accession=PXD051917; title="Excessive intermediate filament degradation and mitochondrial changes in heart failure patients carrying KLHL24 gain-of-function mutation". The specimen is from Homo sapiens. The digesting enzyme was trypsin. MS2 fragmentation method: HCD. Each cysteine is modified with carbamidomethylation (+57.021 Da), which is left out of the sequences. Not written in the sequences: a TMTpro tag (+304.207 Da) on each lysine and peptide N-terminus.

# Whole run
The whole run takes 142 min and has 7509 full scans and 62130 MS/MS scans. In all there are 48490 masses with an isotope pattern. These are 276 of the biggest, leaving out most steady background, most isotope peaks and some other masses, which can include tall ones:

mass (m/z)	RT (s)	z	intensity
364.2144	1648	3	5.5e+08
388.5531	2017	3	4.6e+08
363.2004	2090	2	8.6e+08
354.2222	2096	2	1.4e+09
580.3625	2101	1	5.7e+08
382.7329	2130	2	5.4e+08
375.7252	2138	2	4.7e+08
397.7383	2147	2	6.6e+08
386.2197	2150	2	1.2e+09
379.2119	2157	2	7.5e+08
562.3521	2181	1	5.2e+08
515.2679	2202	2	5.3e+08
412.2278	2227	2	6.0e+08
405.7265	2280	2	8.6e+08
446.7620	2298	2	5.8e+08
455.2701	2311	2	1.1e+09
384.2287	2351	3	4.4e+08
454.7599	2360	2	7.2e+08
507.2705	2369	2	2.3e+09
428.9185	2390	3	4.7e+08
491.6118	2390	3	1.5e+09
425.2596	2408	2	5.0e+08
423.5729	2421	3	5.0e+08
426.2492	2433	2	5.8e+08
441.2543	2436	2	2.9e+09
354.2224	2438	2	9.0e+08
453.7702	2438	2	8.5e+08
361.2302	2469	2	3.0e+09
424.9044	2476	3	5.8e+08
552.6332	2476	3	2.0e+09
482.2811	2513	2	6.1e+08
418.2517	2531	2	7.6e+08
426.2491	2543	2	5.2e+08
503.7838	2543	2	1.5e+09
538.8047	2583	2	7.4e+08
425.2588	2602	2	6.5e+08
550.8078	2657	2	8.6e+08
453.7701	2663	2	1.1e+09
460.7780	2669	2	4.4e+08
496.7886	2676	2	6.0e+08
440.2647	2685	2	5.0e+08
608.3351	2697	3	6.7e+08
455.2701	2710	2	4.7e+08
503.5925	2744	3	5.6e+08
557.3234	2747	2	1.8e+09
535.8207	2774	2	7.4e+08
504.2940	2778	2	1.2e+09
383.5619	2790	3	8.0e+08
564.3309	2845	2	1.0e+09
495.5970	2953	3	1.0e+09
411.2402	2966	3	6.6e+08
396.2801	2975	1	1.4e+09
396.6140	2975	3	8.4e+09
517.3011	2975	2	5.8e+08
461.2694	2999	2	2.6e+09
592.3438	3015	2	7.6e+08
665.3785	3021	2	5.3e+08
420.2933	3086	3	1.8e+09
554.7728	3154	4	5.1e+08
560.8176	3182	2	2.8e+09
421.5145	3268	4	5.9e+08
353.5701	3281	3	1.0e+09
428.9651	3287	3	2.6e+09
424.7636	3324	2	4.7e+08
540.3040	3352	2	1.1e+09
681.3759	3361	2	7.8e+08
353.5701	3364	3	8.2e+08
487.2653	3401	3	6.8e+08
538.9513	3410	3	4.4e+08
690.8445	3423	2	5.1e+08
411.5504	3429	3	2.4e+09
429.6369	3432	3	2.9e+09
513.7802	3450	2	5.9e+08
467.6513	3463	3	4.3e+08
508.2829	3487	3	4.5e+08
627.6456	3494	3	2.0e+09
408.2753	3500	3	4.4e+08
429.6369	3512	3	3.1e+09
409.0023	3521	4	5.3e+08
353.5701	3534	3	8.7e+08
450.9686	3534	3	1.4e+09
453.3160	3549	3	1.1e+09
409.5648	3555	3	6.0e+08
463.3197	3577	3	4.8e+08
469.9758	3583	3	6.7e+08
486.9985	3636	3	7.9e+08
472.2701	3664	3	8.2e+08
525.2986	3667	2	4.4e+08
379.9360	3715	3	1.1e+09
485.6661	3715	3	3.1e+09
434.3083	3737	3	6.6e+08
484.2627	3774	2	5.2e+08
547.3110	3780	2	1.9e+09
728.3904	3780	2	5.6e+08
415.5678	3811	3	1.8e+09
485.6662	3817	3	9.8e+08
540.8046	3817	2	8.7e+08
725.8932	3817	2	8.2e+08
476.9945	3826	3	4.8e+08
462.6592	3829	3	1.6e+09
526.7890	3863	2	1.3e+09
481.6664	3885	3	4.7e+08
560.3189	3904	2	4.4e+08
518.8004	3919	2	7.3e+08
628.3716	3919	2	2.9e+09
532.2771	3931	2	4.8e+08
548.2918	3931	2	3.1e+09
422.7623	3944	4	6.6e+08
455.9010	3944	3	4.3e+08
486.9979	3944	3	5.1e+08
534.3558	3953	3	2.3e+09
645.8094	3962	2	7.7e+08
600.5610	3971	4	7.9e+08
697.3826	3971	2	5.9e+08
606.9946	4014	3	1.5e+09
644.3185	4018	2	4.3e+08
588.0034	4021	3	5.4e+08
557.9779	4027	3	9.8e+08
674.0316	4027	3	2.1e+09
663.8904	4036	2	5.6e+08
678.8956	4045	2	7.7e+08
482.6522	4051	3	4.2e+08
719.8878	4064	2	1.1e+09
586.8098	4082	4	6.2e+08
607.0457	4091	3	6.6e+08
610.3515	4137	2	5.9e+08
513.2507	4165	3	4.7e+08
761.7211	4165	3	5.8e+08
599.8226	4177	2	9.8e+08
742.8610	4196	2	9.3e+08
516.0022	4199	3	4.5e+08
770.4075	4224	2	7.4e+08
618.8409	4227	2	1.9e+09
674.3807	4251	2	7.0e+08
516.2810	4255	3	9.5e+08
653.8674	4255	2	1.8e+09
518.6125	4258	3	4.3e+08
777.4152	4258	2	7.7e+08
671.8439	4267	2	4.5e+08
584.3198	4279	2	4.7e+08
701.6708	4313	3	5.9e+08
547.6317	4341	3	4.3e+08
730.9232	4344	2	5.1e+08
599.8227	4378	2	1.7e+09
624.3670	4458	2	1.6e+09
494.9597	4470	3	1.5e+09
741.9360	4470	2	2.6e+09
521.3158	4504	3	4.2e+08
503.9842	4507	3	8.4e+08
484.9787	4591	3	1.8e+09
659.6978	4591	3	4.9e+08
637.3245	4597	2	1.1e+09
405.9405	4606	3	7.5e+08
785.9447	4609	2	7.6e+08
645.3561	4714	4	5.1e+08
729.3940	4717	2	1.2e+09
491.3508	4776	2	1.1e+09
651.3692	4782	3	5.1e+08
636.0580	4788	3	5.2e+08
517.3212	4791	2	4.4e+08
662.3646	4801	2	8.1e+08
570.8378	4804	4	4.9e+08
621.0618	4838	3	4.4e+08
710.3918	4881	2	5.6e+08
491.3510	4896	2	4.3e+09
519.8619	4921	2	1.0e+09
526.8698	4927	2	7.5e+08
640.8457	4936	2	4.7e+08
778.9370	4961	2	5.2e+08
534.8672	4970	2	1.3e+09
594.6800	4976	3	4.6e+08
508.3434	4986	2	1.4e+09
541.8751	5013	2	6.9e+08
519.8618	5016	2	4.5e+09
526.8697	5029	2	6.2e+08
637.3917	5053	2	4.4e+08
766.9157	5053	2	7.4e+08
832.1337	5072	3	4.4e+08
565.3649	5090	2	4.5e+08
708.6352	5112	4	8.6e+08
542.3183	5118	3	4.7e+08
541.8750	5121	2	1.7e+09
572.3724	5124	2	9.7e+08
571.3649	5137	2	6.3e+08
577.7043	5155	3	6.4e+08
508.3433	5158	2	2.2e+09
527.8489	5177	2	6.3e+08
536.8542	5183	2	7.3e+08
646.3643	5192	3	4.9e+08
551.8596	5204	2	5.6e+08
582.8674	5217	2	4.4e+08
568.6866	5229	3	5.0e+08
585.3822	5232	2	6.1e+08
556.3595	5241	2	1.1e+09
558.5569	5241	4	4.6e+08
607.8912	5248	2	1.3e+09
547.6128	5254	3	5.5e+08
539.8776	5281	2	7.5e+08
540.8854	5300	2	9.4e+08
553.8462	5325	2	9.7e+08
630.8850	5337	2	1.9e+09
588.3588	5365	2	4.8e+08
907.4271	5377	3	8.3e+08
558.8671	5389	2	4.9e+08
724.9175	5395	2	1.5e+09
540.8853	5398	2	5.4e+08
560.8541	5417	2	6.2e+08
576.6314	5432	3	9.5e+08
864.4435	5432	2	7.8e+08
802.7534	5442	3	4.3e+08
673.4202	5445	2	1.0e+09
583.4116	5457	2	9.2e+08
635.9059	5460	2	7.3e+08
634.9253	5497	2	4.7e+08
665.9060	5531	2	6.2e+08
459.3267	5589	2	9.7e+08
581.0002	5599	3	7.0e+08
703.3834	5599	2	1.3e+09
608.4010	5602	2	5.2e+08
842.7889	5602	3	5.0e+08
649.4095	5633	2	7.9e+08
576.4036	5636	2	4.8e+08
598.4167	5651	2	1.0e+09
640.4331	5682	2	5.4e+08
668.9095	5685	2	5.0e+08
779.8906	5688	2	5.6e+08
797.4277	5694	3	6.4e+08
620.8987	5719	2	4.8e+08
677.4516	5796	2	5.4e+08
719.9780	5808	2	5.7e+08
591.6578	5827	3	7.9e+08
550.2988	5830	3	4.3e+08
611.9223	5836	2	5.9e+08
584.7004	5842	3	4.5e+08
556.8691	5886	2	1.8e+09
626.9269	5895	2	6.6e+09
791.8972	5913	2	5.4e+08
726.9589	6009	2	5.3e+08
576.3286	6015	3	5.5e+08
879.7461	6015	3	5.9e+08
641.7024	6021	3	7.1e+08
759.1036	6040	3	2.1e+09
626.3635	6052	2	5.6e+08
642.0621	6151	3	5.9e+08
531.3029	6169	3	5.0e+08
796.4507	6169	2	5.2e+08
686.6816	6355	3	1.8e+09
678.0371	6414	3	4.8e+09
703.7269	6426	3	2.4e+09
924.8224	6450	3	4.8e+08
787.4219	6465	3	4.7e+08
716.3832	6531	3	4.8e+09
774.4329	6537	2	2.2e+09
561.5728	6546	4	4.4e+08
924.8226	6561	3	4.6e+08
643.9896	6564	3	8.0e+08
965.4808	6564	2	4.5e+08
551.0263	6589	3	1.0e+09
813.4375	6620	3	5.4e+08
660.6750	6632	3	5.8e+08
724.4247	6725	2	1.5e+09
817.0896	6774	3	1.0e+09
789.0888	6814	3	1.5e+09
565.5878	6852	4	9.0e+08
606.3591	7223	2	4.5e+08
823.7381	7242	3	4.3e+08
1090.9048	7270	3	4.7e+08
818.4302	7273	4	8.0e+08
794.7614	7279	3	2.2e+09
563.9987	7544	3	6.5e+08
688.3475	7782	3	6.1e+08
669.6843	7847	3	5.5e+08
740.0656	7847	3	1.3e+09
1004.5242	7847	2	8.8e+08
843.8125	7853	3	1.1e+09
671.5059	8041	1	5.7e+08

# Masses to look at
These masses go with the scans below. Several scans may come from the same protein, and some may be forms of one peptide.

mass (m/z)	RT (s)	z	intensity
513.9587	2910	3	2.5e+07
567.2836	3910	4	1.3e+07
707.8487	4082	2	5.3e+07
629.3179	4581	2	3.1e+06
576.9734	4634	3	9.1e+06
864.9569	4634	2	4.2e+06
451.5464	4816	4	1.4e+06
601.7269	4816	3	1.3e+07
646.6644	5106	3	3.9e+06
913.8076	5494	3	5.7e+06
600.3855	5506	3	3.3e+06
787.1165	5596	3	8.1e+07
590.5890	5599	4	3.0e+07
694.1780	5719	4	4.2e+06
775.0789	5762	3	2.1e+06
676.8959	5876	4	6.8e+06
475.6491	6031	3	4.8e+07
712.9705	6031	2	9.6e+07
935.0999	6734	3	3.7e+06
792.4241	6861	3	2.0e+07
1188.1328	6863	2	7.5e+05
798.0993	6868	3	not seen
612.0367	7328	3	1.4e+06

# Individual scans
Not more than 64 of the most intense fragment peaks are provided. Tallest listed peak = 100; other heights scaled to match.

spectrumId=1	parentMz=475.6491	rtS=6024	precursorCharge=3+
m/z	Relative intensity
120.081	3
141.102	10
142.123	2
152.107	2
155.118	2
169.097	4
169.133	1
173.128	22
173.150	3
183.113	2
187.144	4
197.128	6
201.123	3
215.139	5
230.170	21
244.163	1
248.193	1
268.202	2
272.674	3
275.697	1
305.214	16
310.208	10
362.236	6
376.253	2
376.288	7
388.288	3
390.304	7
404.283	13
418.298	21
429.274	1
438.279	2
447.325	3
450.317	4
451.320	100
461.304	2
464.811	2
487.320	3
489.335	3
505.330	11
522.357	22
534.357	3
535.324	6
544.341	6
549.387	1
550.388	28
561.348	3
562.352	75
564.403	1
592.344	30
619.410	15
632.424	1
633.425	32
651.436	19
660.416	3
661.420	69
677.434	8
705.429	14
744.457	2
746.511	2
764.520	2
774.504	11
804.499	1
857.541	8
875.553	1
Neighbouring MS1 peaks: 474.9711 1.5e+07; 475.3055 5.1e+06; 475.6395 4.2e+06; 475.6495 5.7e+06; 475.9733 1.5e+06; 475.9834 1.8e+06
Annotation: 451.320 is y1 +K; 550.388 is y2 +V; 275.697 is y2²⁺; 651.436 is y3 +T; 764.520 is y4 +L; 418.298 is b1 +L; 505.330 is b2 +S; 562.352 is b3 +G; 661.420 is b4 +V; 774.504 is b5 +L; 875.553 is b6 +T; 633.425 is y3-H2O; 746.511 is y4-H2O; 487.320 is b2-H2O; 544.341 is b3-H2O; 857.541 is b6-H2O; 390.304 is a1; 534.357 is a3; 173.128 is int(TV-CO); 183.113 is int(TV-H2O); 187.144 is int(LT-CO); 197.128 is int(LT-H2O); 201.123 is int(TV); 215.139 is int(LT); 305.214 is cleaved tag
Ranked matches:
1) LSGVLTVK [99%]
Source protein: Titin (TTN, Q8WZ42)
Further peaks fit a co-eluting peptide: VMGLVPAK, charge 3, m/z 474.97; its peaks: 522.357 is y2; 535.324 is b2; 592.344 is b3; 619.410 is y3; 705.429 is b4; 804.499 is b5

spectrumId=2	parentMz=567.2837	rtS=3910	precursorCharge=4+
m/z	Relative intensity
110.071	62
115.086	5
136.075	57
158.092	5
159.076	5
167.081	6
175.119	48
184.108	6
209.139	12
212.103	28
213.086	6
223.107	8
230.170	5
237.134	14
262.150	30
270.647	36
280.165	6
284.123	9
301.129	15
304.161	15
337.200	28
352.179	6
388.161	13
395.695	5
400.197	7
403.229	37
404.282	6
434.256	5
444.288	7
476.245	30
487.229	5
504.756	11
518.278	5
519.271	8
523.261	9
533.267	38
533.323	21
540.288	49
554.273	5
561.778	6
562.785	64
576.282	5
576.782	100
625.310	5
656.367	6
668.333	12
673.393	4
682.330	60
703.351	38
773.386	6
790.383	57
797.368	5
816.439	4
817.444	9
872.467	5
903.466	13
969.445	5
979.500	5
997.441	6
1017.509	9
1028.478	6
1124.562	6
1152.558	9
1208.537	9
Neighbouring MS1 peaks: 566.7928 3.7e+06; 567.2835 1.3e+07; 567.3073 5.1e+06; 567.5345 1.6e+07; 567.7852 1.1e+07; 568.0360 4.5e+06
Annotation: 175.119 is y1 +R; 304.161 is y2 +E; 403.229 is y3 +V; 540.288 is y4 +H; 270.647 is y4²⁺; 703.351 is y5 +Y; 352.179 is y5²⁺; 790.383 is y6 +S; 395.695 is y6²⁺; 903.466 is y7 +L; 1017.509 is y8 +N; 797.368 is y14²⁺; 673.393 is b3 +RPD; 337.200 is b3²⁺; 476.245 is b5²⁺ +YD; 504.756 is b6²⁺ +G; 533.267 is b7²⁺ +G; 1152.558 is b8 +S; 576.782 is b8²⁺; 625.310 is b9²⁺ +P; 682.330 is b10²⁺ +N; 158.092 is y1-NH3; 523.261 is y4-NH3; 656.367 is b3-NH3; 773.386 is b12-H2O²⁺; 1124.562 is a8; 562.785 is precursor-H2O⁴⁺; 184.108 is int(PN-CO); 209.139 is int(HV-CO); 212.103 is int(PN); 213.086 is int(PD); 237.134 is int(HV); 301.129 is int(YH); 388.161 is int(SYH); 400.197 is int(YHV); 487.229 is int(SYHV); 110.071 is immonium H; 136.075 is immonium Y
Ranked matches:
1) RPDYDGGSPNLSYHVER [99%]
Source protein: Titin (TTN, Q8WZ42)

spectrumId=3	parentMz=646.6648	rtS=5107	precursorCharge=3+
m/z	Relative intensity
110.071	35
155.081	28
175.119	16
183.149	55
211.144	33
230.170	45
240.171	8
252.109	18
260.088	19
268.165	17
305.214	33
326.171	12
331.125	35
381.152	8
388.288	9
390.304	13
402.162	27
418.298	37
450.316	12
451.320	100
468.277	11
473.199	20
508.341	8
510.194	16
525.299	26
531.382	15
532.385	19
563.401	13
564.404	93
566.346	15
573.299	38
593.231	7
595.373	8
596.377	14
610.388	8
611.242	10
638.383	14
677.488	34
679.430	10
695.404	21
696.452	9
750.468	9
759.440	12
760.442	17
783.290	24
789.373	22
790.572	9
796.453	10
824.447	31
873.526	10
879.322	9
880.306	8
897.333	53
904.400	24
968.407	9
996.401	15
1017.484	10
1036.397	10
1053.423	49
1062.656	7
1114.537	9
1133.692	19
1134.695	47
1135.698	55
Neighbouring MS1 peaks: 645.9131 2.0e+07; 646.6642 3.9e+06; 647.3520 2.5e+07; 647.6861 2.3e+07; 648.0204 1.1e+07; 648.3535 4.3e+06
Annotation: 175.119 is y1 +R; 573.299 is y5; 789.373 is y7 +SE; 904.400 is y8 +D; 1017.484 is y9 +L; 1114.537 is y10 +P; 468.277 is b1 +Y; 525.299 is b2 +G; 638.383 is b3 +I; 695.404 is b4 +G; 824.447 is b5 +E; 610.388 is a3; 796.453 is a5; 305.214 is cleaved tag
Ranked matches:
1) YGIGEPLDSEPETAR [99%]
Source protein: Titin (TTN, Q8WZ42)

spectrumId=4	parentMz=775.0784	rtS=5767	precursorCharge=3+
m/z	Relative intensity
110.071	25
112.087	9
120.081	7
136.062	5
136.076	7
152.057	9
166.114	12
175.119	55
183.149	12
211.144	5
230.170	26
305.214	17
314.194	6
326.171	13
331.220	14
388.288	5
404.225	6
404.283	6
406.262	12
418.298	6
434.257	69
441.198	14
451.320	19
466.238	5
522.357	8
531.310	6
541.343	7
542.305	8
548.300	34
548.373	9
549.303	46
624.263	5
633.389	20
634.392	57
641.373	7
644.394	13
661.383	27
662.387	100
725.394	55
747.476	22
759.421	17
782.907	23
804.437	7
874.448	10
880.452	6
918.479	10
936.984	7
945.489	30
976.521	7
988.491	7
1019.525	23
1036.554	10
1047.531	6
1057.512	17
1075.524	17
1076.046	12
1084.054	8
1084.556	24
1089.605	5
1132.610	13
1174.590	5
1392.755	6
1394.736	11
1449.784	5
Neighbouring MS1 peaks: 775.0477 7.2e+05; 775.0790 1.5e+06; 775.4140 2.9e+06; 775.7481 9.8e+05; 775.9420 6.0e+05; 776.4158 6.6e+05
Annotation: 175.119 is y1 +R; 331.220 is y2 +R; 166.114 is y2²⁺; 1036.554 is y8; 1392.755 is y12; 1449.784 is y13 +G; 725.394 is y13²⁺; 782.907 is y14²⁺ +D; 945.489 is y17²⁺ +PLD; 434.257 is b1 +E; 531.310 is b2 +P; 644.394 is b3 +L; 759.421 is b4 +D; 874.448 is b5 +D; 988.491 is b7 +GG; 1075.524 is b8 +S; 1174.590 is b9 +V; 314.194 is y2-NH3; 542.305 is y4-NH3; 641.373 is y5-NH3; 804.437 is y6-NH3; 918.479 is y7-NH3; 1019.525 is y8-NH3; 1132.610 is y9-NH3; 936.984 is y17-NH3²⁺; 1057.512 is b8-H2O; 406.262 is a1; 1047.531 is a8; 183.149 is int(PL-CO); 211.144 is int(PL); 326.171 is int(PLD); 441.198 is int(PLDD); 112.087 is immonium R-NH3; 136.076 is immonium Y; 305.214 is cleaved tag
Ranked matches:
1) EPLDDGGSVITNYVVERR [99%]
Source protein: Titin (TTN, Q8WZ42)

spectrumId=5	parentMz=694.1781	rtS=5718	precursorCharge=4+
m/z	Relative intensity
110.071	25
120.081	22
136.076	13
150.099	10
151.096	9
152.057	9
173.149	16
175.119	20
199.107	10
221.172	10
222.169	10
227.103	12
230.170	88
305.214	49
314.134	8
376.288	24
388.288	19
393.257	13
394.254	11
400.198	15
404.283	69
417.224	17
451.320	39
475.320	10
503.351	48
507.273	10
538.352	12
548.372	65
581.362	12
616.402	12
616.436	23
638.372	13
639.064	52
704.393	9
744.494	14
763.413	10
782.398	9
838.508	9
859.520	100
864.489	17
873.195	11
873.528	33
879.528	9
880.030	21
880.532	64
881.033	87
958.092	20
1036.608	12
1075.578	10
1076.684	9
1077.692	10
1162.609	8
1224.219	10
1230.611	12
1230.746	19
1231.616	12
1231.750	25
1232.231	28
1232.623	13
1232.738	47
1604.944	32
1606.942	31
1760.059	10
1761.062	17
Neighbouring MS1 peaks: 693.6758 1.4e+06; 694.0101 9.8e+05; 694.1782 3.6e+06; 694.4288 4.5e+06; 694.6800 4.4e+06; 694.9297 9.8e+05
Annotation: 451.320 is y1 +K; 548.372 is y2 +P; 616.402 is y6²⁺; 958.092 is y12²⁺; 639.064 is y12³⁺; 404.283 is b1 +V; 503.351 is b2 +V; 616.436 is b3 +I; 744.494 is b4 +Q; 859.520 is b5 +D; 638.372 is b8²⁺ +PYR; 376.288 is a1; 417.224 is int(PYR); 838.508 is int(PGPPGK); 136.076 is immonium Y; 305.214 is cleaved tag
Ranked matches:
1) VVIQDPYRLPGPPGKPK [99%]
Source protein: Titin (TTN, Q8WZ42)

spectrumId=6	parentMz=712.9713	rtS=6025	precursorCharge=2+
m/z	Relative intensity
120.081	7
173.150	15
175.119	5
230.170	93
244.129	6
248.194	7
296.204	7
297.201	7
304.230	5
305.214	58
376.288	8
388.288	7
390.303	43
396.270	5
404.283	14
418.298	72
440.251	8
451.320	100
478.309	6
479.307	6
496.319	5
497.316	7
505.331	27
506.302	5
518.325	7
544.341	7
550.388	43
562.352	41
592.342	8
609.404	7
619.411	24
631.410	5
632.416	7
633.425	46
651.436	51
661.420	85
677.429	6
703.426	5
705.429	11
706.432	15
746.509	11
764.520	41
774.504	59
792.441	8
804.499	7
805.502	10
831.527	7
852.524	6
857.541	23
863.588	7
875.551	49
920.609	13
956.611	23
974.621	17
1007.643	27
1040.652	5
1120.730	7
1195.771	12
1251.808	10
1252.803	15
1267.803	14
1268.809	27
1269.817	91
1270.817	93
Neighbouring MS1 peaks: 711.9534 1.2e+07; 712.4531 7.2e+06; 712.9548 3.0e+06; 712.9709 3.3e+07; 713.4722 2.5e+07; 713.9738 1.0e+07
The same neutral mass as scan 1, at another charge and at about the same time. Shared peaks include scan 1's b3, b4, b5, b6, y1, y2, y3 and y4.
Annotation: 451.320 is y1 +K; 550.388 is y2 +V; 651.436 is y3 +T; 764.520 is y4 +L; 863.588 is y5 +V; 920.609 is y6 +G; 1007.643 is y7 +S; 418.298 is b1 +L; 505.331 is b2 +S; 562.352 is b3 +G; 661.420 is b4 +V; 774.504 is b5 +L; 875.551 is b6 +T; 974.621 is b7 +V; 633.425 is y3-H2O; 746.509 is y4-H2O; 544.341 is b3-H2O; 857.541 is b6-H2O; 956.611 is b7-H2O; 390.303 is a1; 244.129 is int(SGV); 305.214 is cleaved tag
Ranked matches:
1) LSGVLTVK [99%]
Source protein: Titin (TTN, Q8WZ42)
Further peaks fit a co-eluting peptide: VMGLVPAK, charge 2, m/z 711.95; its peaks: 592.342 is b3; 619.411 is y3; 705.429 is b4; 804.499 is b5

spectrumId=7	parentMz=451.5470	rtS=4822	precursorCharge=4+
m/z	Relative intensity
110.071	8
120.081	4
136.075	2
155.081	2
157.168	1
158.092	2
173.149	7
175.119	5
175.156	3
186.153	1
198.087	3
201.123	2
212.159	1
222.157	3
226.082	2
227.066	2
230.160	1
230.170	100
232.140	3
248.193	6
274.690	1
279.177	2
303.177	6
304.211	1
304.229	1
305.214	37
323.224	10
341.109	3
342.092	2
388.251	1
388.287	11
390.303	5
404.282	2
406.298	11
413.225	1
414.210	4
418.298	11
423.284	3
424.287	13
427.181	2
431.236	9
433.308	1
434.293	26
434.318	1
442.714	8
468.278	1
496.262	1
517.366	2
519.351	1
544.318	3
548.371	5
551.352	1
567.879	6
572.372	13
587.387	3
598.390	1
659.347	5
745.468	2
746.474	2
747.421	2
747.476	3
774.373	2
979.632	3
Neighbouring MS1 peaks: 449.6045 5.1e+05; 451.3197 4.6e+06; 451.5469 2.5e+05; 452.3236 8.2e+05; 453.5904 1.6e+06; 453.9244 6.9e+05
Annotation: 548.371 is y2 +PK; 274.690 is y2²⁺; 519.351 is y4²⁺ +GK; 567.879 is y5²⁺ +P; 418.298 is b1 +L; 572.372 is b3 +PG; 433.308 is y1-H2O; 434.293 is y1-NH3; 390.303 is a1; 305.214 is cleaved tag
Ranked matches:
1) LPGPPGKPK [98%]
Source protein: Titin (TTN, Q8WZ42)

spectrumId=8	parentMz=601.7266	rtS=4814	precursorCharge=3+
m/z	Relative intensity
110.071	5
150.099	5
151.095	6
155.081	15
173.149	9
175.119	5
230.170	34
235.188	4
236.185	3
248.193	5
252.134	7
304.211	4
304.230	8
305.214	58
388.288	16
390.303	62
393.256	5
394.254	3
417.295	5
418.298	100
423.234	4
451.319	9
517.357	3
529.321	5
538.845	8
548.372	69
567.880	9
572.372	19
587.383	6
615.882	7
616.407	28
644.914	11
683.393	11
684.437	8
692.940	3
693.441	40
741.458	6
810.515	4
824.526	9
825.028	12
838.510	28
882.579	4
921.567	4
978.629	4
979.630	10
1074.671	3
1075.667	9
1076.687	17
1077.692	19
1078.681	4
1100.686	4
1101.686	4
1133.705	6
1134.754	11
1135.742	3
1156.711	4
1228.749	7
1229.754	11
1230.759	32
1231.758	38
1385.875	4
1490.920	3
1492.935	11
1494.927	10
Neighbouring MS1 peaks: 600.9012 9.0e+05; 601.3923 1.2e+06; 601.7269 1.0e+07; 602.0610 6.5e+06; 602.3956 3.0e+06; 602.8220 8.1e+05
Same neutral mass as scan 7, in a different charge state and at about the same time. Shared peaks include scan 7's b1, b3, y2 and y5²⁺.
Annotation: 451.319 is y1 +K; 548.372 is y2 +P; 1134.754 is y5 +PGK; 567.880 is y5²⁺; 616.407 is y6²⁺ +P; 644.914 is y7²⁺ +G; 1385.875 is y8 +P; 693.441 is y8²⁺; 418.298 is b1 +L; 572.372 is b3 +PG; 390.303 is a1; 155.081 is int(PG); 252.134 is int(PGP); 587.383 is int(PGK); 684.437 is int(PPGK); 838.510 is int(PGPPGK); 305.214 is cleaved tag
Ranked matches:
1) LPGPPGKPK [99%]
Source protein: Titin (TTN, Q8WZ42)

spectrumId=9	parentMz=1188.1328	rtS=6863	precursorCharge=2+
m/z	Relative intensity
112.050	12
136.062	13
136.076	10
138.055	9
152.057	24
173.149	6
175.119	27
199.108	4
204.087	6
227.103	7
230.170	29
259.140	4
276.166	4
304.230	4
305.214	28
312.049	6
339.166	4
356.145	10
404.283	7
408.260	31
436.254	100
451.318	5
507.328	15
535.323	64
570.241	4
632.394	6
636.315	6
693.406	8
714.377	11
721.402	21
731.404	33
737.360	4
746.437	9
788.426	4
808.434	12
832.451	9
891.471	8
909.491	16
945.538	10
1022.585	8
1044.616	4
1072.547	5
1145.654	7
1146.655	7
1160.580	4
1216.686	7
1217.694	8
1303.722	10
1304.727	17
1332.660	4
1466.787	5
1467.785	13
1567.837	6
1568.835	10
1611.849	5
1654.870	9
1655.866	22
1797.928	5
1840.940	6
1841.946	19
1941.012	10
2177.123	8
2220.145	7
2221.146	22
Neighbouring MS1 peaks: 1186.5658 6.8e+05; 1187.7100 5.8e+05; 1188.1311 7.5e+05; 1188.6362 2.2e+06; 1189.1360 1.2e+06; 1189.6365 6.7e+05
Annotation: 175.119 is y1 +R; 276.166 is y2 +T; 731.404 is y7; 832.451 is y8 +T; 945.538 is y9 +L; 1044.616 is y10 +V; 1145.654 is y11 +T; 1216.686 is y12 +A; 1303.722 is y13 +S; 1466.787 is y14 +Y; 1567.837 is y15 +T; 1654.870 is y16 +S; 1840.940 is y17 +W; 436.254 is b1 +M; 535.323 is b2 +V; 721.402 is b3 +W; 808.434 is b4 +S; 909.491 is b5 +T; 1072.547 is b6 +Y; 259.140 is y2-NH3; 714.377 is y7-NH3; 891.471 is b5-H2O; 408.260 is a1; 507.328 is a2; 693.406 is a3; 199.108 is int(TP); 136.076 is immonium Y; 305.214 is cleaved tag; 1146.655 is y11 isotope; 1217.694 is y12 isotope; 1568.835 is y15 isotope
Ranked matches:
1) MVWSTYSATVLTPGTTVTR [99%]
Source protein: Titin (TTN, Q8WZ42)

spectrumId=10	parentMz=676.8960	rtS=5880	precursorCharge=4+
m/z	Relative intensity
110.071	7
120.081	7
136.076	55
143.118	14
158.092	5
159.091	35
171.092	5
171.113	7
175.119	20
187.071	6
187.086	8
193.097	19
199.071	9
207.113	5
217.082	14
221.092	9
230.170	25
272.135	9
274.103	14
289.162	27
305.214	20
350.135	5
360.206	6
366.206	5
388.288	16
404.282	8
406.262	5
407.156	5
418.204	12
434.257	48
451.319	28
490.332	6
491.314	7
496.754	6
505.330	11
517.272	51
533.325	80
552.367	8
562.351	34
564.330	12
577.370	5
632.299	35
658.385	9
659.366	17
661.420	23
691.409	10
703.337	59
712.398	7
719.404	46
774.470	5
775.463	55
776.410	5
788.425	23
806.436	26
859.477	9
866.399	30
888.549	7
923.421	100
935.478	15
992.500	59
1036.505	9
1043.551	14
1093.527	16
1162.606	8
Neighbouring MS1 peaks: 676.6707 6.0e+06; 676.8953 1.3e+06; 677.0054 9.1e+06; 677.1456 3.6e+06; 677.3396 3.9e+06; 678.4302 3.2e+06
Annotation: 451.319 is y1 +K; 552.367 is y2 +T; 712.398 is y3 +C; 1043.551 is y6 +PSF; 404.282 is b1 +V; 491.314 is b2 +S; 562.351 is b3 +A; 661.420 is b4 +V; 775.463 is b5 +N; 888.549 is b6 +I; 120.081 is immonium F; 305.214 is cleaved tag
Ranked matches:
1) VSAVNIVGQGKPSFCTK [99%]
Source protein: Titin (TTN, Q8WZ42)

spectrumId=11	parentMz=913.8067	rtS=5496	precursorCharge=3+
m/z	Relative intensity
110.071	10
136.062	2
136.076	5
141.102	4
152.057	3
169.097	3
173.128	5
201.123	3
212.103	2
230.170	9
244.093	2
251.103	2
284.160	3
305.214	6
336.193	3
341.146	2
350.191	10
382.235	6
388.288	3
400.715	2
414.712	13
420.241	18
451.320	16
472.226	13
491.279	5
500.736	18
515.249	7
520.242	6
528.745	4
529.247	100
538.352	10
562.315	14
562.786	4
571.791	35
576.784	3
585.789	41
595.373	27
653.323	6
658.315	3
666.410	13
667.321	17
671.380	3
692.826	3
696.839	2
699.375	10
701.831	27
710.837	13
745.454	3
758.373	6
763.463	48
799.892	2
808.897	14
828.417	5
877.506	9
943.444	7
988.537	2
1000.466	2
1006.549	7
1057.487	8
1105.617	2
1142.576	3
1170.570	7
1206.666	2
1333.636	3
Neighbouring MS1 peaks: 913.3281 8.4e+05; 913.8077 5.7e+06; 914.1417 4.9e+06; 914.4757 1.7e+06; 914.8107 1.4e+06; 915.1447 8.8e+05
Annotation: 451.320 is y1 +K; 538.352 is y2 +S; 595.373 is y3 +G; 666.410 is y4 +A; 763.463 is y5 +P; 382.235 is y5²⁺; 877.506 is y6 +N; 1006.549 is y7 +E; 1105.617 is y8 +V; 1206.666 is y9 +T; 420.241 is b1 +N(deam); 491.279 is b2 +A; 562.315 is b3 +A; 699.375 is b4 +H; 350.191 is b4²⁺; 828.417 is b5 +E; 414.712 is b5²⁺; 943.444 is b6 +D; 472.226 is b6²⁺; 1000.466 is b7 +G; 500.736 is b7²⁺; 1057.487 is b8 +G; 529.247 is b8²⁺; 1170.570 is b9 +I; 585.789 is b9²⁺; 1333.636 is b10 +Y; 667.321 is b10²⁺; 710.837 is b11²⁺ +S; 745.454 is y5-H2O; 988.537 is y7-H2O; 520.242 is b8-H2O²⁺; 576.784 is b9-H2O²⁺; 658.315 is b10-H2O²⁺; 701.831 is b11-H2O²⁺; 758.373 is b12-H2O²⁺; 808.897 is b13-H2O²⁺; 671.380 is a4; 1142.576 is a9; 141.102 is int(PA-CO); 169.097 is int(PA); 173.128 is int(SL-CO); 201.123 is int(SL); 212.103 is int(NP); 244.093 is int(EN); 251.103 is int(YS); 341.146 is int(ENP); 110.071 is immonium H; 136.076 is immonium Y; 305.214 is cleaved tag
Ranked matches:
1) N(deam)AAHEDGGIYSLTVENPAGSK [99%]
Source protein: Titin (TTN, Q8WZ42)

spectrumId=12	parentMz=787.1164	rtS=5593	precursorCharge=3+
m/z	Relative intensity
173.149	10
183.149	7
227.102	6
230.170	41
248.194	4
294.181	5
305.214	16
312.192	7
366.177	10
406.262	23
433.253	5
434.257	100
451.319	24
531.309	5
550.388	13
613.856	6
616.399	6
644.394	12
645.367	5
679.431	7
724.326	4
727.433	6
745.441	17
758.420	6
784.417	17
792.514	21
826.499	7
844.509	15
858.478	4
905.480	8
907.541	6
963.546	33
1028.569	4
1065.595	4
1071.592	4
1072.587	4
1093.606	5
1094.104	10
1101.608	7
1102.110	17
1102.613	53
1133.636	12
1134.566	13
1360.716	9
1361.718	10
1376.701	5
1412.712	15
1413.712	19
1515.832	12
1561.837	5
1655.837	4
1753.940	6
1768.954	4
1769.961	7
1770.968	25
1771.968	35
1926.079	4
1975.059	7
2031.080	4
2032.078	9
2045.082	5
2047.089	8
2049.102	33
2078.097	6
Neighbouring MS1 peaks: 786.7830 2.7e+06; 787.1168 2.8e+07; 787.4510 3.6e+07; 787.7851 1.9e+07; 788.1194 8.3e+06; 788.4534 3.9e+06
Annotation: 451.319 is y1 +K; 550.388 is y2 +V; 679.431 is y3 +E; 792.514 is y4 +L; 907.541 is y5 +D; 1133.636 is y7 +PE; 645.367 is y8²⁺ +R; 1515.832 is y10 +PE; 758.420 is y10²⁺; 858.478 is y12²⁺ +TV; 1926.079 is y14 +PI; 963.546 is y14²⁺; 434.257 is b1 +E; 531.309 is b2 +P; 644.394 is b3 +I; 745.441 is b4 +T; 844.509 is b5 +V; 613.856 is b8²⁺ +PER; 784.417 is b11²⁺ +PED; 905.480 is b13²⁺ +LE; 727.433 is b4-H2O; 826.499 is b5-H2O; 406.262 is a1; 616.399 is a3; 227.102 is int(PE); 294.181 is int(PIT-H2O); 312.192 is int(PIT); 724.326 is int(PERPED); 305.214 is cleaved tag
Ranked matches:
1) EPITVPERPEDLEVK [99%]
Source protein: Titin (TTN, Q8WZ42)

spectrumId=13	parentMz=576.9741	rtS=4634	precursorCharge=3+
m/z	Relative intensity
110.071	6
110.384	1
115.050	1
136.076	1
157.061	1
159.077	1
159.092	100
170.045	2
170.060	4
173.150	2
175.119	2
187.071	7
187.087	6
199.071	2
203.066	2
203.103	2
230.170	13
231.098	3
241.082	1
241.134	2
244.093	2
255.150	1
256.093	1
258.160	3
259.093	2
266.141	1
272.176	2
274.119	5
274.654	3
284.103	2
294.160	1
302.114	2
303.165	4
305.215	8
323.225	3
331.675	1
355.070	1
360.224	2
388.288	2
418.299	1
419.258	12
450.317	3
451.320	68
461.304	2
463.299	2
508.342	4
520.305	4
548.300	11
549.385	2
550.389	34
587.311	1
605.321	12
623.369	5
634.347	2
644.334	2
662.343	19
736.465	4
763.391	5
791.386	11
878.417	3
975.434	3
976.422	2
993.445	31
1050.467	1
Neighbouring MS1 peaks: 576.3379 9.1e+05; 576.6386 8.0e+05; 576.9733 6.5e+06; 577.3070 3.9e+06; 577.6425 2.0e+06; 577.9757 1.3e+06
Annotation: 451.320 is y1 +K; 550.389 is y2 +V; 736.465 is y3 +W; 419.258 is b1 +N; 548.300 is b2 +E; 605.321 is b3 +G; 662.343 is b4 +G; 791.386 is b5 +E; 878.417 is b6 +S; 993.445 is b7 +D; 360.224 is y3-NH3²⁺; 587.311 is b3-H2O; 644.334 is b4-H2O; 975.434 is b7-H2O; 976.422 is b7-NH3; 520.305 is a2; 634.347 is a4; 763.391 is a5; 115.050 is int(GG); 159.077 is int(EG-CO); 187.071 is int(EG); 203.066 is int(SD); 244.093 is int(EGG); 274.119 is int(DW-CO); 302.114 is int(DW); 159.092 is immonium W; 305.215 is cleaved tag
Ranked matches:
1) NEGGESDWVK [99%]
Source protein: Titin (TTN, Q8WZ42)

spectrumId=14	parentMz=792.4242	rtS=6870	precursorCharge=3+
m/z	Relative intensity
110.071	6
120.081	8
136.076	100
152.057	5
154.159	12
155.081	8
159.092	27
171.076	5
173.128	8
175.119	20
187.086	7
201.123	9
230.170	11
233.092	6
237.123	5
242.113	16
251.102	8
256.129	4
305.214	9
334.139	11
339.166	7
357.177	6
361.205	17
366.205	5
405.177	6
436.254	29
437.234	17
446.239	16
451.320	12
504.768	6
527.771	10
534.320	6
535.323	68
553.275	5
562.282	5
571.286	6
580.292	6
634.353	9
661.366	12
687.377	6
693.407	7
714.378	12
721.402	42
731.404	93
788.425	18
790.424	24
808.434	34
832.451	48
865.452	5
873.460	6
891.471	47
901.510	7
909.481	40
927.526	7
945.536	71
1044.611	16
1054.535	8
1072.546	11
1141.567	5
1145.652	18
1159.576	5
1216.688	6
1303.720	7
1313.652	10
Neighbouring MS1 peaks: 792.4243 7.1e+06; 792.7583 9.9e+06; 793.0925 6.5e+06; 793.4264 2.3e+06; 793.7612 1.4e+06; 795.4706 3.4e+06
Same neutral mass as scan 9, at another charge and at about the same time. Recurring here: scan 9's y1, y7, y8, y9, y10, y11, y12 and y13.
Annotation: 175.119 is y1 +R; 634.353 is y6; 731.404 is y7 +P; 366.205 is y7²⁺; 832.451 is y8 +T; 945.536 is y9 +L; 1044.611 is y10 +V; 1145.652 is y11 +T; 1216.688 is y12 +A; 1303.720 is y13 +S; 436.254 is b1 +M; 535.323 is b2 +V; 721.402 is b3 +W; 808.434 is b4 +S; 909.481 is b5 +T; 1072.546 is b6 +Y; 1159.576 is b7 +S; 714.378 is y7-NH3; 927.526 is y9-H2O; 790.424 is b4-H2O; 891.471 is b5-H2O; 1054.535 is b6-H2O; 1141.567 is b7-H2O; 1313.652 is b9-H2O; 693.407 is a3; 155.081 is int(PG); 173.128 is int(TV-CO); 201.123 is int(TV); 233.092 is int(YS-H2O); 251.102 is int(YS); 256.129 is int(TPG); 357.177 is int(TPGT); 136.076 is immonium Y; 159.092 is immonium W; 305.214 is cleaved tag
Ranked matches:
1) MVWSTYSATVLTPGTTVTR [99%]
Source protein: Titin (TTN, Q8WZ42)

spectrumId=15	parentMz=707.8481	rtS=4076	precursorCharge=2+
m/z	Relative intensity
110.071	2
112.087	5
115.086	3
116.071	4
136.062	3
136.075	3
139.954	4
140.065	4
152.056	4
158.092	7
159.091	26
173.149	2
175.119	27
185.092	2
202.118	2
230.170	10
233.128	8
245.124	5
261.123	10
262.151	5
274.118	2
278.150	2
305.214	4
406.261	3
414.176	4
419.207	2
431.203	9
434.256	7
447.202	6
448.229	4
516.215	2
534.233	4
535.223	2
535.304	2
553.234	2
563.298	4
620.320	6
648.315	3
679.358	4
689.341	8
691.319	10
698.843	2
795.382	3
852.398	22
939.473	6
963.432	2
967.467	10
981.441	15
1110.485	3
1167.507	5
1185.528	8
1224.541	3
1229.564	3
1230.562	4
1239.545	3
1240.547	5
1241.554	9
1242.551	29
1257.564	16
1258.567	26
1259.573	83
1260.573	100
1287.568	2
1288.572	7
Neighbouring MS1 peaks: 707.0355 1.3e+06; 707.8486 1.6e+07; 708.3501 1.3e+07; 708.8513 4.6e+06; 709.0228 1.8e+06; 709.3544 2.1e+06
Annotation: 175.119 is y1 +R; 262.151 is y2 +S; 448.229 is y3 +W; 795.382 is y6 +SPY; 852.398 is y7 +G; 981.441 is y8 +E; 434.256 is b1 +E; 563.298 is b2 +E; 620.320 is b3 +G; 967.467 is b6 +SPY; 158.092 is y1-NH3; 245.124 is y2-NH3; 431.203 is y3-NH3; 691.319 is y5-NH3; 963.432 is y8-H2O; 689.341 is b4-H2O; 406.261 is a1; 535.304 is a2; 939.473 is a6; 698.843 is precursor-H2O²⁺; 447.202 is int(PYW); 534.233 is int(SPYW); 112.087 is immonium R-NH3; 136.075 is immonium Y; 159.091 is immonium W; 305.214 is cleaved tag
Ranked matches:
1) EEGSPYWSR [99%]
Source protein: Titin (TTN, Q8WZ42)

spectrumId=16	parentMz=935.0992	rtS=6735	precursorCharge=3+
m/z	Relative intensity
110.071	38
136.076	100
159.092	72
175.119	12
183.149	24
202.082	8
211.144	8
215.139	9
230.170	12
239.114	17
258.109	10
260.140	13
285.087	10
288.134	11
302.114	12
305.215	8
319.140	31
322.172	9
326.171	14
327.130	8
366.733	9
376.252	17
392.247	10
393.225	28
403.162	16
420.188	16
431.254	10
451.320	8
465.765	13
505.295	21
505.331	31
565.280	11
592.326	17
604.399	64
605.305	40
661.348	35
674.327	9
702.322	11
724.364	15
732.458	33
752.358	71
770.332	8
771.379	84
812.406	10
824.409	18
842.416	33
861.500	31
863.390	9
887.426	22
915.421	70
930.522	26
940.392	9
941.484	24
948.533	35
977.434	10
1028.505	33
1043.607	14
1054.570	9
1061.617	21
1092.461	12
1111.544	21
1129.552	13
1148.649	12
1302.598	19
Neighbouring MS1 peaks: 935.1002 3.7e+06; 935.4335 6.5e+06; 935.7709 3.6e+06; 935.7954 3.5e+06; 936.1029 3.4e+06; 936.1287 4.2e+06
Annotation: 319.140 is y2 +HY; 420.188 is y3 +T; 863.390 is y8; 977.434 is y9 +N; 1092.461 is y10 +D; 1302.598 is y12 +PL; 376.252 is b1 +A; 505.295 is b2 +E; 592.326 is b3 +S; 752.358 is b4 +C; 915.421 is b5 +Y; 1028.505 is b6 +L; 1129.552 is b7 +T; 1111.544 is b7-H2O; 724.364 is a4; 887.426 is a5; 202.082 is int(GGS); 326.171 is int(PLD); 403.162 is int(TWD); 110.071 is immonium H; 136.076 is immonium Y; 159.092 is immonium W; 305.215 is cleaved tag
Ranked matches:
1) AESCYLTWDAPLDNGGSEITHY [99%]
Source protein: Titin (TTN, Q8WZ42)

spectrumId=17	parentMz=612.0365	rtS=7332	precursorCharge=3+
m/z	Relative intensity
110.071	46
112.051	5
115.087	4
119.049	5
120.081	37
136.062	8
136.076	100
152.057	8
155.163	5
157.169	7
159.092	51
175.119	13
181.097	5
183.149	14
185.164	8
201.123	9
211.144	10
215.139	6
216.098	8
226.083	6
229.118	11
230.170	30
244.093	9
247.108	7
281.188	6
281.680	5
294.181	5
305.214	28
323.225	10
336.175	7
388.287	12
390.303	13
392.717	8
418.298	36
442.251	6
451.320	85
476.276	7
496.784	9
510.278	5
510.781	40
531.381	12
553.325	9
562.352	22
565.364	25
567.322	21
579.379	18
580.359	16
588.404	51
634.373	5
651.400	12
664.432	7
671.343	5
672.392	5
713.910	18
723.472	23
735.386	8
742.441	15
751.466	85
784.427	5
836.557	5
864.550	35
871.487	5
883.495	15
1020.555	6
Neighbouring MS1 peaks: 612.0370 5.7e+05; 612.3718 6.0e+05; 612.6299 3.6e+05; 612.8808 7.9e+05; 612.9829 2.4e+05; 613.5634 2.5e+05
Annotation: 451.320 is y1 +K; 579.379 is y2 +Q; 742.441 is y3 +Y; 871.487 is y4 +E; 418.298 is b1 +I; 531.381 is b2 +L; 588.404 is b3 +G; 751.466 is b4 +Y; 864.550 is b5 +I; 562.352 is y2-NH3; 281.680 is y2-NH3²⁺; 390.303 is a1; 723.472 is a4; 836.557 is a5; 201.123 is int(VE-CO); 229.118 is int(VE); 136.076 is immonium Y; 305.214 is cleaved tag
Ranked matches:
1) ILGYIVEYQK [99%]
Source protein: Titin (TTN, Q8WZ42)

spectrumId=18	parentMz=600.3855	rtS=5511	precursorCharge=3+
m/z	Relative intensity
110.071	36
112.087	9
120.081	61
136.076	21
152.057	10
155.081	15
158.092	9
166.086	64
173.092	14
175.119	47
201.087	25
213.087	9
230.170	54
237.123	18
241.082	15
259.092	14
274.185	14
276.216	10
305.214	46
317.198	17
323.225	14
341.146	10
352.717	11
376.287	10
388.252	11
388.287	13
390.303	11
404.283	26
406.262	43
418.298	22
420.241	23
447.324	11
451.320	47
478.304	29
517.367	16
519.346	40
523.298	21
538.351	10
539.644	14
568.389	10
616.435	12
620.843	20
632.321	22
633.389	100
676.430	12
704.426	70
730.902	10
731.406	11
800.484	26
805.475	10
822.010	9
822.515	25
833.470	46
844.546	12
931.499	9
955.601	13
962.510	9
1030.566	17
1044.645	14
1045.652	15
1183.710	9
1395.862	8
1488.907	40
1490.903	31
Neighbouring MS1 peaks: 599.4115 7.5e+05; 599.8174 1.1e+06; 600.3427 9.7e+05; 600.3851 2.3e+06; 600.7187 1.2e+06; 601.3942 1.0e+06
Annotation: 175.119 is y1 +R; 523.298 is y5; 955.601 is y6 +K; 478.304 is y6²⁺; 1183.710 is y8 +LD; 1395.862 is y10 +LV; 404.283 is b1 +V; 517.367 is b2 +L; 616.435 is b3 +V; 844.546 is b5 +LD; 158.092 is y1-NH3; 376.287 is a1; 112.087 is immonium R-NH3; 305.214 is cleaved tag
Ranked matches:
1) VLVLDKPGPPR [99%]
Source protein: Titin (TTN, Q8WZ42)

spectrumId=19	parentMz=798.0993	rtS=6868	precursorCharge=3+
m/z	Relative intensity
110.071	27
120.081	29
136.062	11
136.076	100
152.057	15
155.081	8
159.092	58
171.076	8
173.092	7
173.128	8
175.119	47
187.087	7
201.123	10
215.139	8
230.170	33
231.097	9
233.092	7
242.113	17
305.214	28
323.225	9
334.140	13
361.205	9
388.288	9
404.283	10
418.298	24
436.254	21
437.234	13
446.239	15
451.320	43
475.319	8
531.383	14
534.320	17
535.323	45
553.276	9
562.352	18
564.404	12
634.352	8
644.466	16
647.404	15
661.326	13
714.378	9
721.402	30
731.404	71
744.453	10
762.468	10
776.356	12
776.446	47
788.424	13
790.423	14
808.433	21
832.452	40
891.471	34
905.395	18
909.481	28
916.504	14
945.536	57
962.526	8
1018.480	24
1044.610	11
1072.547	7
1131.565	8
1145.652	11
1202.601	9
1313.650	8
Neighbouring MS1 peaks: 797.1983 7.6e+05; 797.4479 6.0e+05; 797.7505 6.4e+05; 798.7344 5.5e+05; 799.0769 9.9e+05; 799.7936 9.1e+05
Annotation: 175.119 is y1 +R; 634.352 is y6; 436.254 is b1 +M; 535.323 is b2 +V; 721.402 is b3 +W; 808.433 is b4 +S; 909.481 is b5 +T; 1072.547 is b6 +Y; 790.423 is b4-H2O; 891.471 is b5-H2O; 1313.650 is b9-H2O; 136.076 is immonium Y; 159.092 is immonium W; 305.214 is cleaved tag
Ranked matches:
1) MVWSTYSATVLTP(ox)GTTVTR via the M+1 peak [80%]
Source protein: Titin (TTN, Q8WZ42), if the peptide is right

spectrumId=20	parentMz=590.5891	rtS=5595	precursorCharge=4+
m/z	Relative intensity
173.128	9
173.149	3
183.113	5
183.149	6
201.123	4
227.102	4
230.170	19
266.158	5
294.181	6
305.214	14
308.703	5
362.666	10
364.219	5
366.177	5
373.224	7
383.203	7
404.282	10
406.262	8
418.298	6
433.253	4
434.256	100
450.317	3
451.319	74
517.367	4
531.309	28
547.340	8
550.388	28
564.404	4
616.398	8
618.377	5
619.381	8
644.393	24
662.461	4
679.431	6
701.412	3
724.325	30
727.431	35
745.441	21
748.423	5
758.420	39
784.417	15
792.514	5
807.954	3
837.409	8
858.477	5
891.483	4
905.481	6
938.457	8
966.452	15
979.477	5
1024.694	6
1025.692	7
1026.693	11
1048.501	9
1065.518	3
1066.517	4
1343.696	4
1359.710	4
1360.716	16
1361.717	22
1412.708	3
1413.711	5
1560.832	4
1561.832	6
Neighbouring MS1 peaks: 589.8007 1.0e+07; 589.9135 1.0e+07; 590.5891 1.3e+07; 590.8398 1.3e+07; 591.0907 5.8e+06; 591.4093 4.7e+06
The same neutral mass as scan 12, in a different charge state and at about the same time. Shared peaks include that scan's b11²⁺, b13²⁺, y1, y2, y3, y4, y10²⁺ and y12²⁺.
Annotation: 451.319 is y1 +K; 550.388 is y2 +V; 679.431 is y3 +E; 792.514 is y4 +L; 758.420 is y10²⁺; 807.954 is y11²⁺ +V; 858.477 is y12²⁺ +T; 434.256 is b1 +E; 531.309 is b2 +P; 644.393 is b3 +I; 745.441 is b4 +T; 784.417 is b11²⁺; 905.481 is b13²⁺ +LE; 727.431 is b4-H2O; 406.262 is a1; 616.398 is a3; 173.128 is int(TV-CO); 183.113 is int(TV-H2O); 201.123 is int(TV); 227.102 is int(PE); 383.203 is int(PER); 724.325 is int(PERPED); 305.214 is cleaved tag
Ranked matches:
1) EPITVPERPEDLEVK [99%]
Source protein: Titin (TTN, Q8WZ42)

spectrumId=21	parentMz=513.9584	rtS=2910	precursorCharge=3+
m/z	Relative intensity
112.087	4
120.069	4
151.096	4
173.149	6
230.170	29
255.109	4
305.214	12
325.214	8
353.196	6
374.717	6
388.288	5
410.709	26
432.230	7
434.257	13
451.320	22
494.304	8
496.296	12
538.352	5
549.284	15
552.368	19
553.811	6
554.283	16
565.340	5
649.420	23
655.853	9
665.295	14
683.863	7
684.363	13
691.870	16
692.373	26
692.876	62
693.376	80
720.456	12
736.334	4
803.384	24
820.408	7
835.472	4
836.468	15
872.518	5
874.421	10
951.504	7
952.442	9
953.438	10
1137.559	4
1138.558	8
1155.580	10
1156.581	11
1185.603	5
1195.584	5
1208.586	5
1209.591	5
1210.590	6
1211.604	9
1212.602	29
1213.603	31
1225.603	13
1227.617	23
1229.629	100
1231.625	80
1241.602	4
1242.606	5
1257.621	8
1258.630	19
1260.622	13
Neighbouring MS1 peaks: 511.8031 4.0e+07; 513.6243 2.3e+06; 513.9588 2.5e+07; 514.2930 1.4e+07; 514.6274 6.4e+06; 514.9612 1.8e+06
Annotation: 451.320 is y1 +K; 552.368 is y2 +T; 649.420 is y3 +P; 325.214 is y3²⁺; 720.456 is y4 +A; 496.296 is y6²⁺ +RD; 553.811 is y7²⁺ +D; 434.257 is b1 +E; 549.284 is b2 +D; 353.196 is b3²⁺ +R; 820.408 is b4 +D; 410.709 is b4²⁺; 803.384 is b4-NH3; 874.421 is b5-NH3; 112.087 is immonium R-NH3; 305.214 is cleaved tag
Ranked matches:
1) EDRDAPTK [99%]
Source protein: Titin (TTN, Q8WZ42)

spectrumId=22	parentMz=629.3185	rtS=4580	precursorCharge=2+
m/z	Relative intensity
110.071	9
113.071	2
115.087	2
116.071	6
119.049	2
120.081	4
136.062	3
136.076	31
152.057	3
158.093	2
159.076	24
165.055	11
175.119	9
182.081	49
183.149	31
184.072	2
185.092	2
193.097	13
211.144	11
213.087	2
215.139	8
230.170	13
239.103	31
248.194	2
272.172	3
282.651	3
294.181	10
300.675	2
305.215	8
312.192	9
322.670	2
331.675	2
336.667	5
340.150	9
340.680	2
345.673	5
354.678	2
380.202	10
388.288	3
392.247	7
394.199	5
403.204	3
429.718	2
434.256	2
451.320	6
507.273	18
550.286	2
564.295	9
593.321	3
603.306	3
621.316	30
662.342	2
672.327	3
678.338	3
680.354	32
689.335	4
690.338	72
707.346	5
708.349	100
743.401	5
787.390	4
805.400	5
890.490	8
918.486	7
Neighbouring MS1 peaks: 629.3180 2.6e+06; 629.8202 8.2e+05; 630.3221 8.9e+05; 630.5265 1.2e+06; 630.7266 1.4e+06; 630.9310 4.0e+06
Annotation: 182.081 is y1 +Y; 239.103 is y2 +G; 340.150 is y3 +T; 550.286 is y5 +PI; 392.247 is b1 +S; 507.273 is b2 +D; 564.295 is b3 +G; 621.316 is b4 +G; 708.349 is b5 +S; 805.400 is b6 +P; 918.486 is b7 +I; 603.306 is b4-H2O; 690.338 is b5-H2O; 787.390 is b6-H2O; 593.321 is a4; 680.354 is a5; 890.490 is a7; 159.076 is int(TG); 183.149 is int(PI-CO); 185.092 is int(SP); 211.144 is int(PI); 215.139 is int(IT); 294.181 is int(PIT-H2O); 312.192 is int(PIT); 136.076 is immonium Y; 305.215 is cleaved tag
Ranked matches:
1) SDGGSPITGY [99%]
Source protein: Titin (TTN, Q8WZ42)

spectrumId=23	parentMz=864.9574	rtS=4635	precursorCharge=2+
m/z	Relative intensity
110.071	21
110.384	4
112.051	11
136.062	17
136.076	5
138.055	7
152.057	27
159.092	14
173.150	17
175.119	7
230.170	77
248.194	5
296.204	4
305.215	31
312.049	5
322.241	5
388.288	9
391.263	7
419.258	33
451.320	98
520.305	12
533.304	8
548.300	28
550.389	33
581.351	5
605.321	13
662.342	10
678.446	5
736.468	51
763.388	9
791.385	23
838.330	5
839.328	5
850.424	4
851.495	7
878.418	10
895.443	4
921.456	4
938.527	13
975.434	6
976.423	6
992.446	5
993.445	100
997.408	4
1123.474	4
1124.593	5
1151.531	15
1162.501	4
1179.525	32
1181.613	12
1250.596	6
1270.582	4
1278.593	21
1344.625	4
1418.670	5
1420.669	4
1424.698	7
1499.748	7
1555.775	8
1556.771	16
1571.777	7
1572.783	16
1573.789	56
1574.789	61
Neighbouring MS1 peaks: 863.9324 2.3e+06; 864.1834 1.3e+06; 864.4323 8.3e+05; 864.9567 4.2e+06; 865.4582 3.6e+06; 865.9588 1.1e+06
Same neutral mass as scan 13, at another charge and at about the same time. The peaks in common include that scan's b3, b4, b5, b6, b7, y1, y2 and y3.
Annotation: 451.320 is y1 +K; 550.389 is y2 +V; 736.468 is y3 +W; 851.495 is y4 +D; 938.527 is y5 +S; 1124.593 is y7 +GE; 1181.613 is y8 +G; 419.258 is b1 +N; 548.300 is b2 +E; 605.321 is b3 +G; 662.342 is b4 +G; 791.385 is b5 +E; 878.418 is b6 +S; 993.445 is b7 +D; 1179.525 is b8 +W; 1278.593 is b9 +V; 975.434 is b7-H2O; 976.423 is b7-NH3; 1162.501 is b8-NH3; 391.263 is a1; 520.305 is a2; 763.388 is a5; 850.424 is a6; 1151.531 is a8; 1250.596 is a9; 159.092 is immonium W; 305.215 is cleaved tag
Ranked matches:
1) NEGGESDWVK [99%]
Source protein: Titin (TTN, Q8WZ42)

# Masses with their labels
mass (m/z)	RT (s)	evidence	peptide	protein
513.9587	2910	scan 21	EDRDAPTK	TTN
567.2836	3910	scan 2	RPDYDGGSPNLSYHVER	TTN
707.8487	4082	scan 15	EEGSPYWSR	TTN
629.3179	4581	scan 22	SDGGSPITGY	TTN
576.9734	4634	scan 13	NEGGESDWVK	TTN
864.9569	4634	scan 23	NEGGESDWVK	TTN
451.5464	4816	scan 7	LPGPPGKPK	TTN
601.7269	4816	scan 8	LPGPPGKPK	TTN
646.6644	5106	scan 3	YGIGEPLDSEPETAR	TTN
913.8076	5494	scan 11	N(deam)AAHEDGGIYSLTVENPAGSK	TTN
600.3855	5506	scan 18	VLVLDKPGPPR	TTN
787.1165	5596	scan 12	EPITVPERPEDLEVK	TTN
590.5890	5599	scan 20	EPITVPERPEDLEVK	TTN
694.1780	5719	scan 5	VVIQDPYRLPGPPGKPK	TTN
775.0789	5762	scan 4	EPLDDGGSVITNYVVERR	TTN
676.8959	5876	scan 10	VSAVNIVGQGKPSFCTK	TTN
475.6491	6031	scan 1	LSGVLTVK	TTN
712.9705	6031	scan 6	LSGVLTVK	TTN
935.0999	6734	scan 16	AESCYLTWDAPLDNGGSEITHY	TTN
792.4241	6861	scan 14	MVWSTYSATVLTPGTTVTR	TTN
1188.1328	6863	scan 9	MVWSTYSATVLTPGTTVTR	TTN
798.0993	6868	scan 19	MVWSTYSATVLTP(ox)GTTVTR via the M+1 peak (uncertain)	TTN, if the peptide is right
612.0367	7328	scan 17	ILGYIVEYQK	TTN

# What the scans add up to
- Scans 1, 2, 3, 4, 5, 6, 7, 8, 9, 10, 11, 12, 13, 14, 15, 16, 17, 18, 20, 21, 22 and 23: 17 peptides of Titin (TTN, Q8WZ42). These scans cover residues 16438-16459, 16517-16533, 16566-16574, 17224-17238, 17639-17653, 17718-17734, 18071-18080, 18182-18189, 18205-18225, 18231-18241, 18259-18276, 18656-18665, 19050-19066, 19106-19115, 19134-19141 and 19268-19286 of its 34350 residues. Scan 19 may belong here too.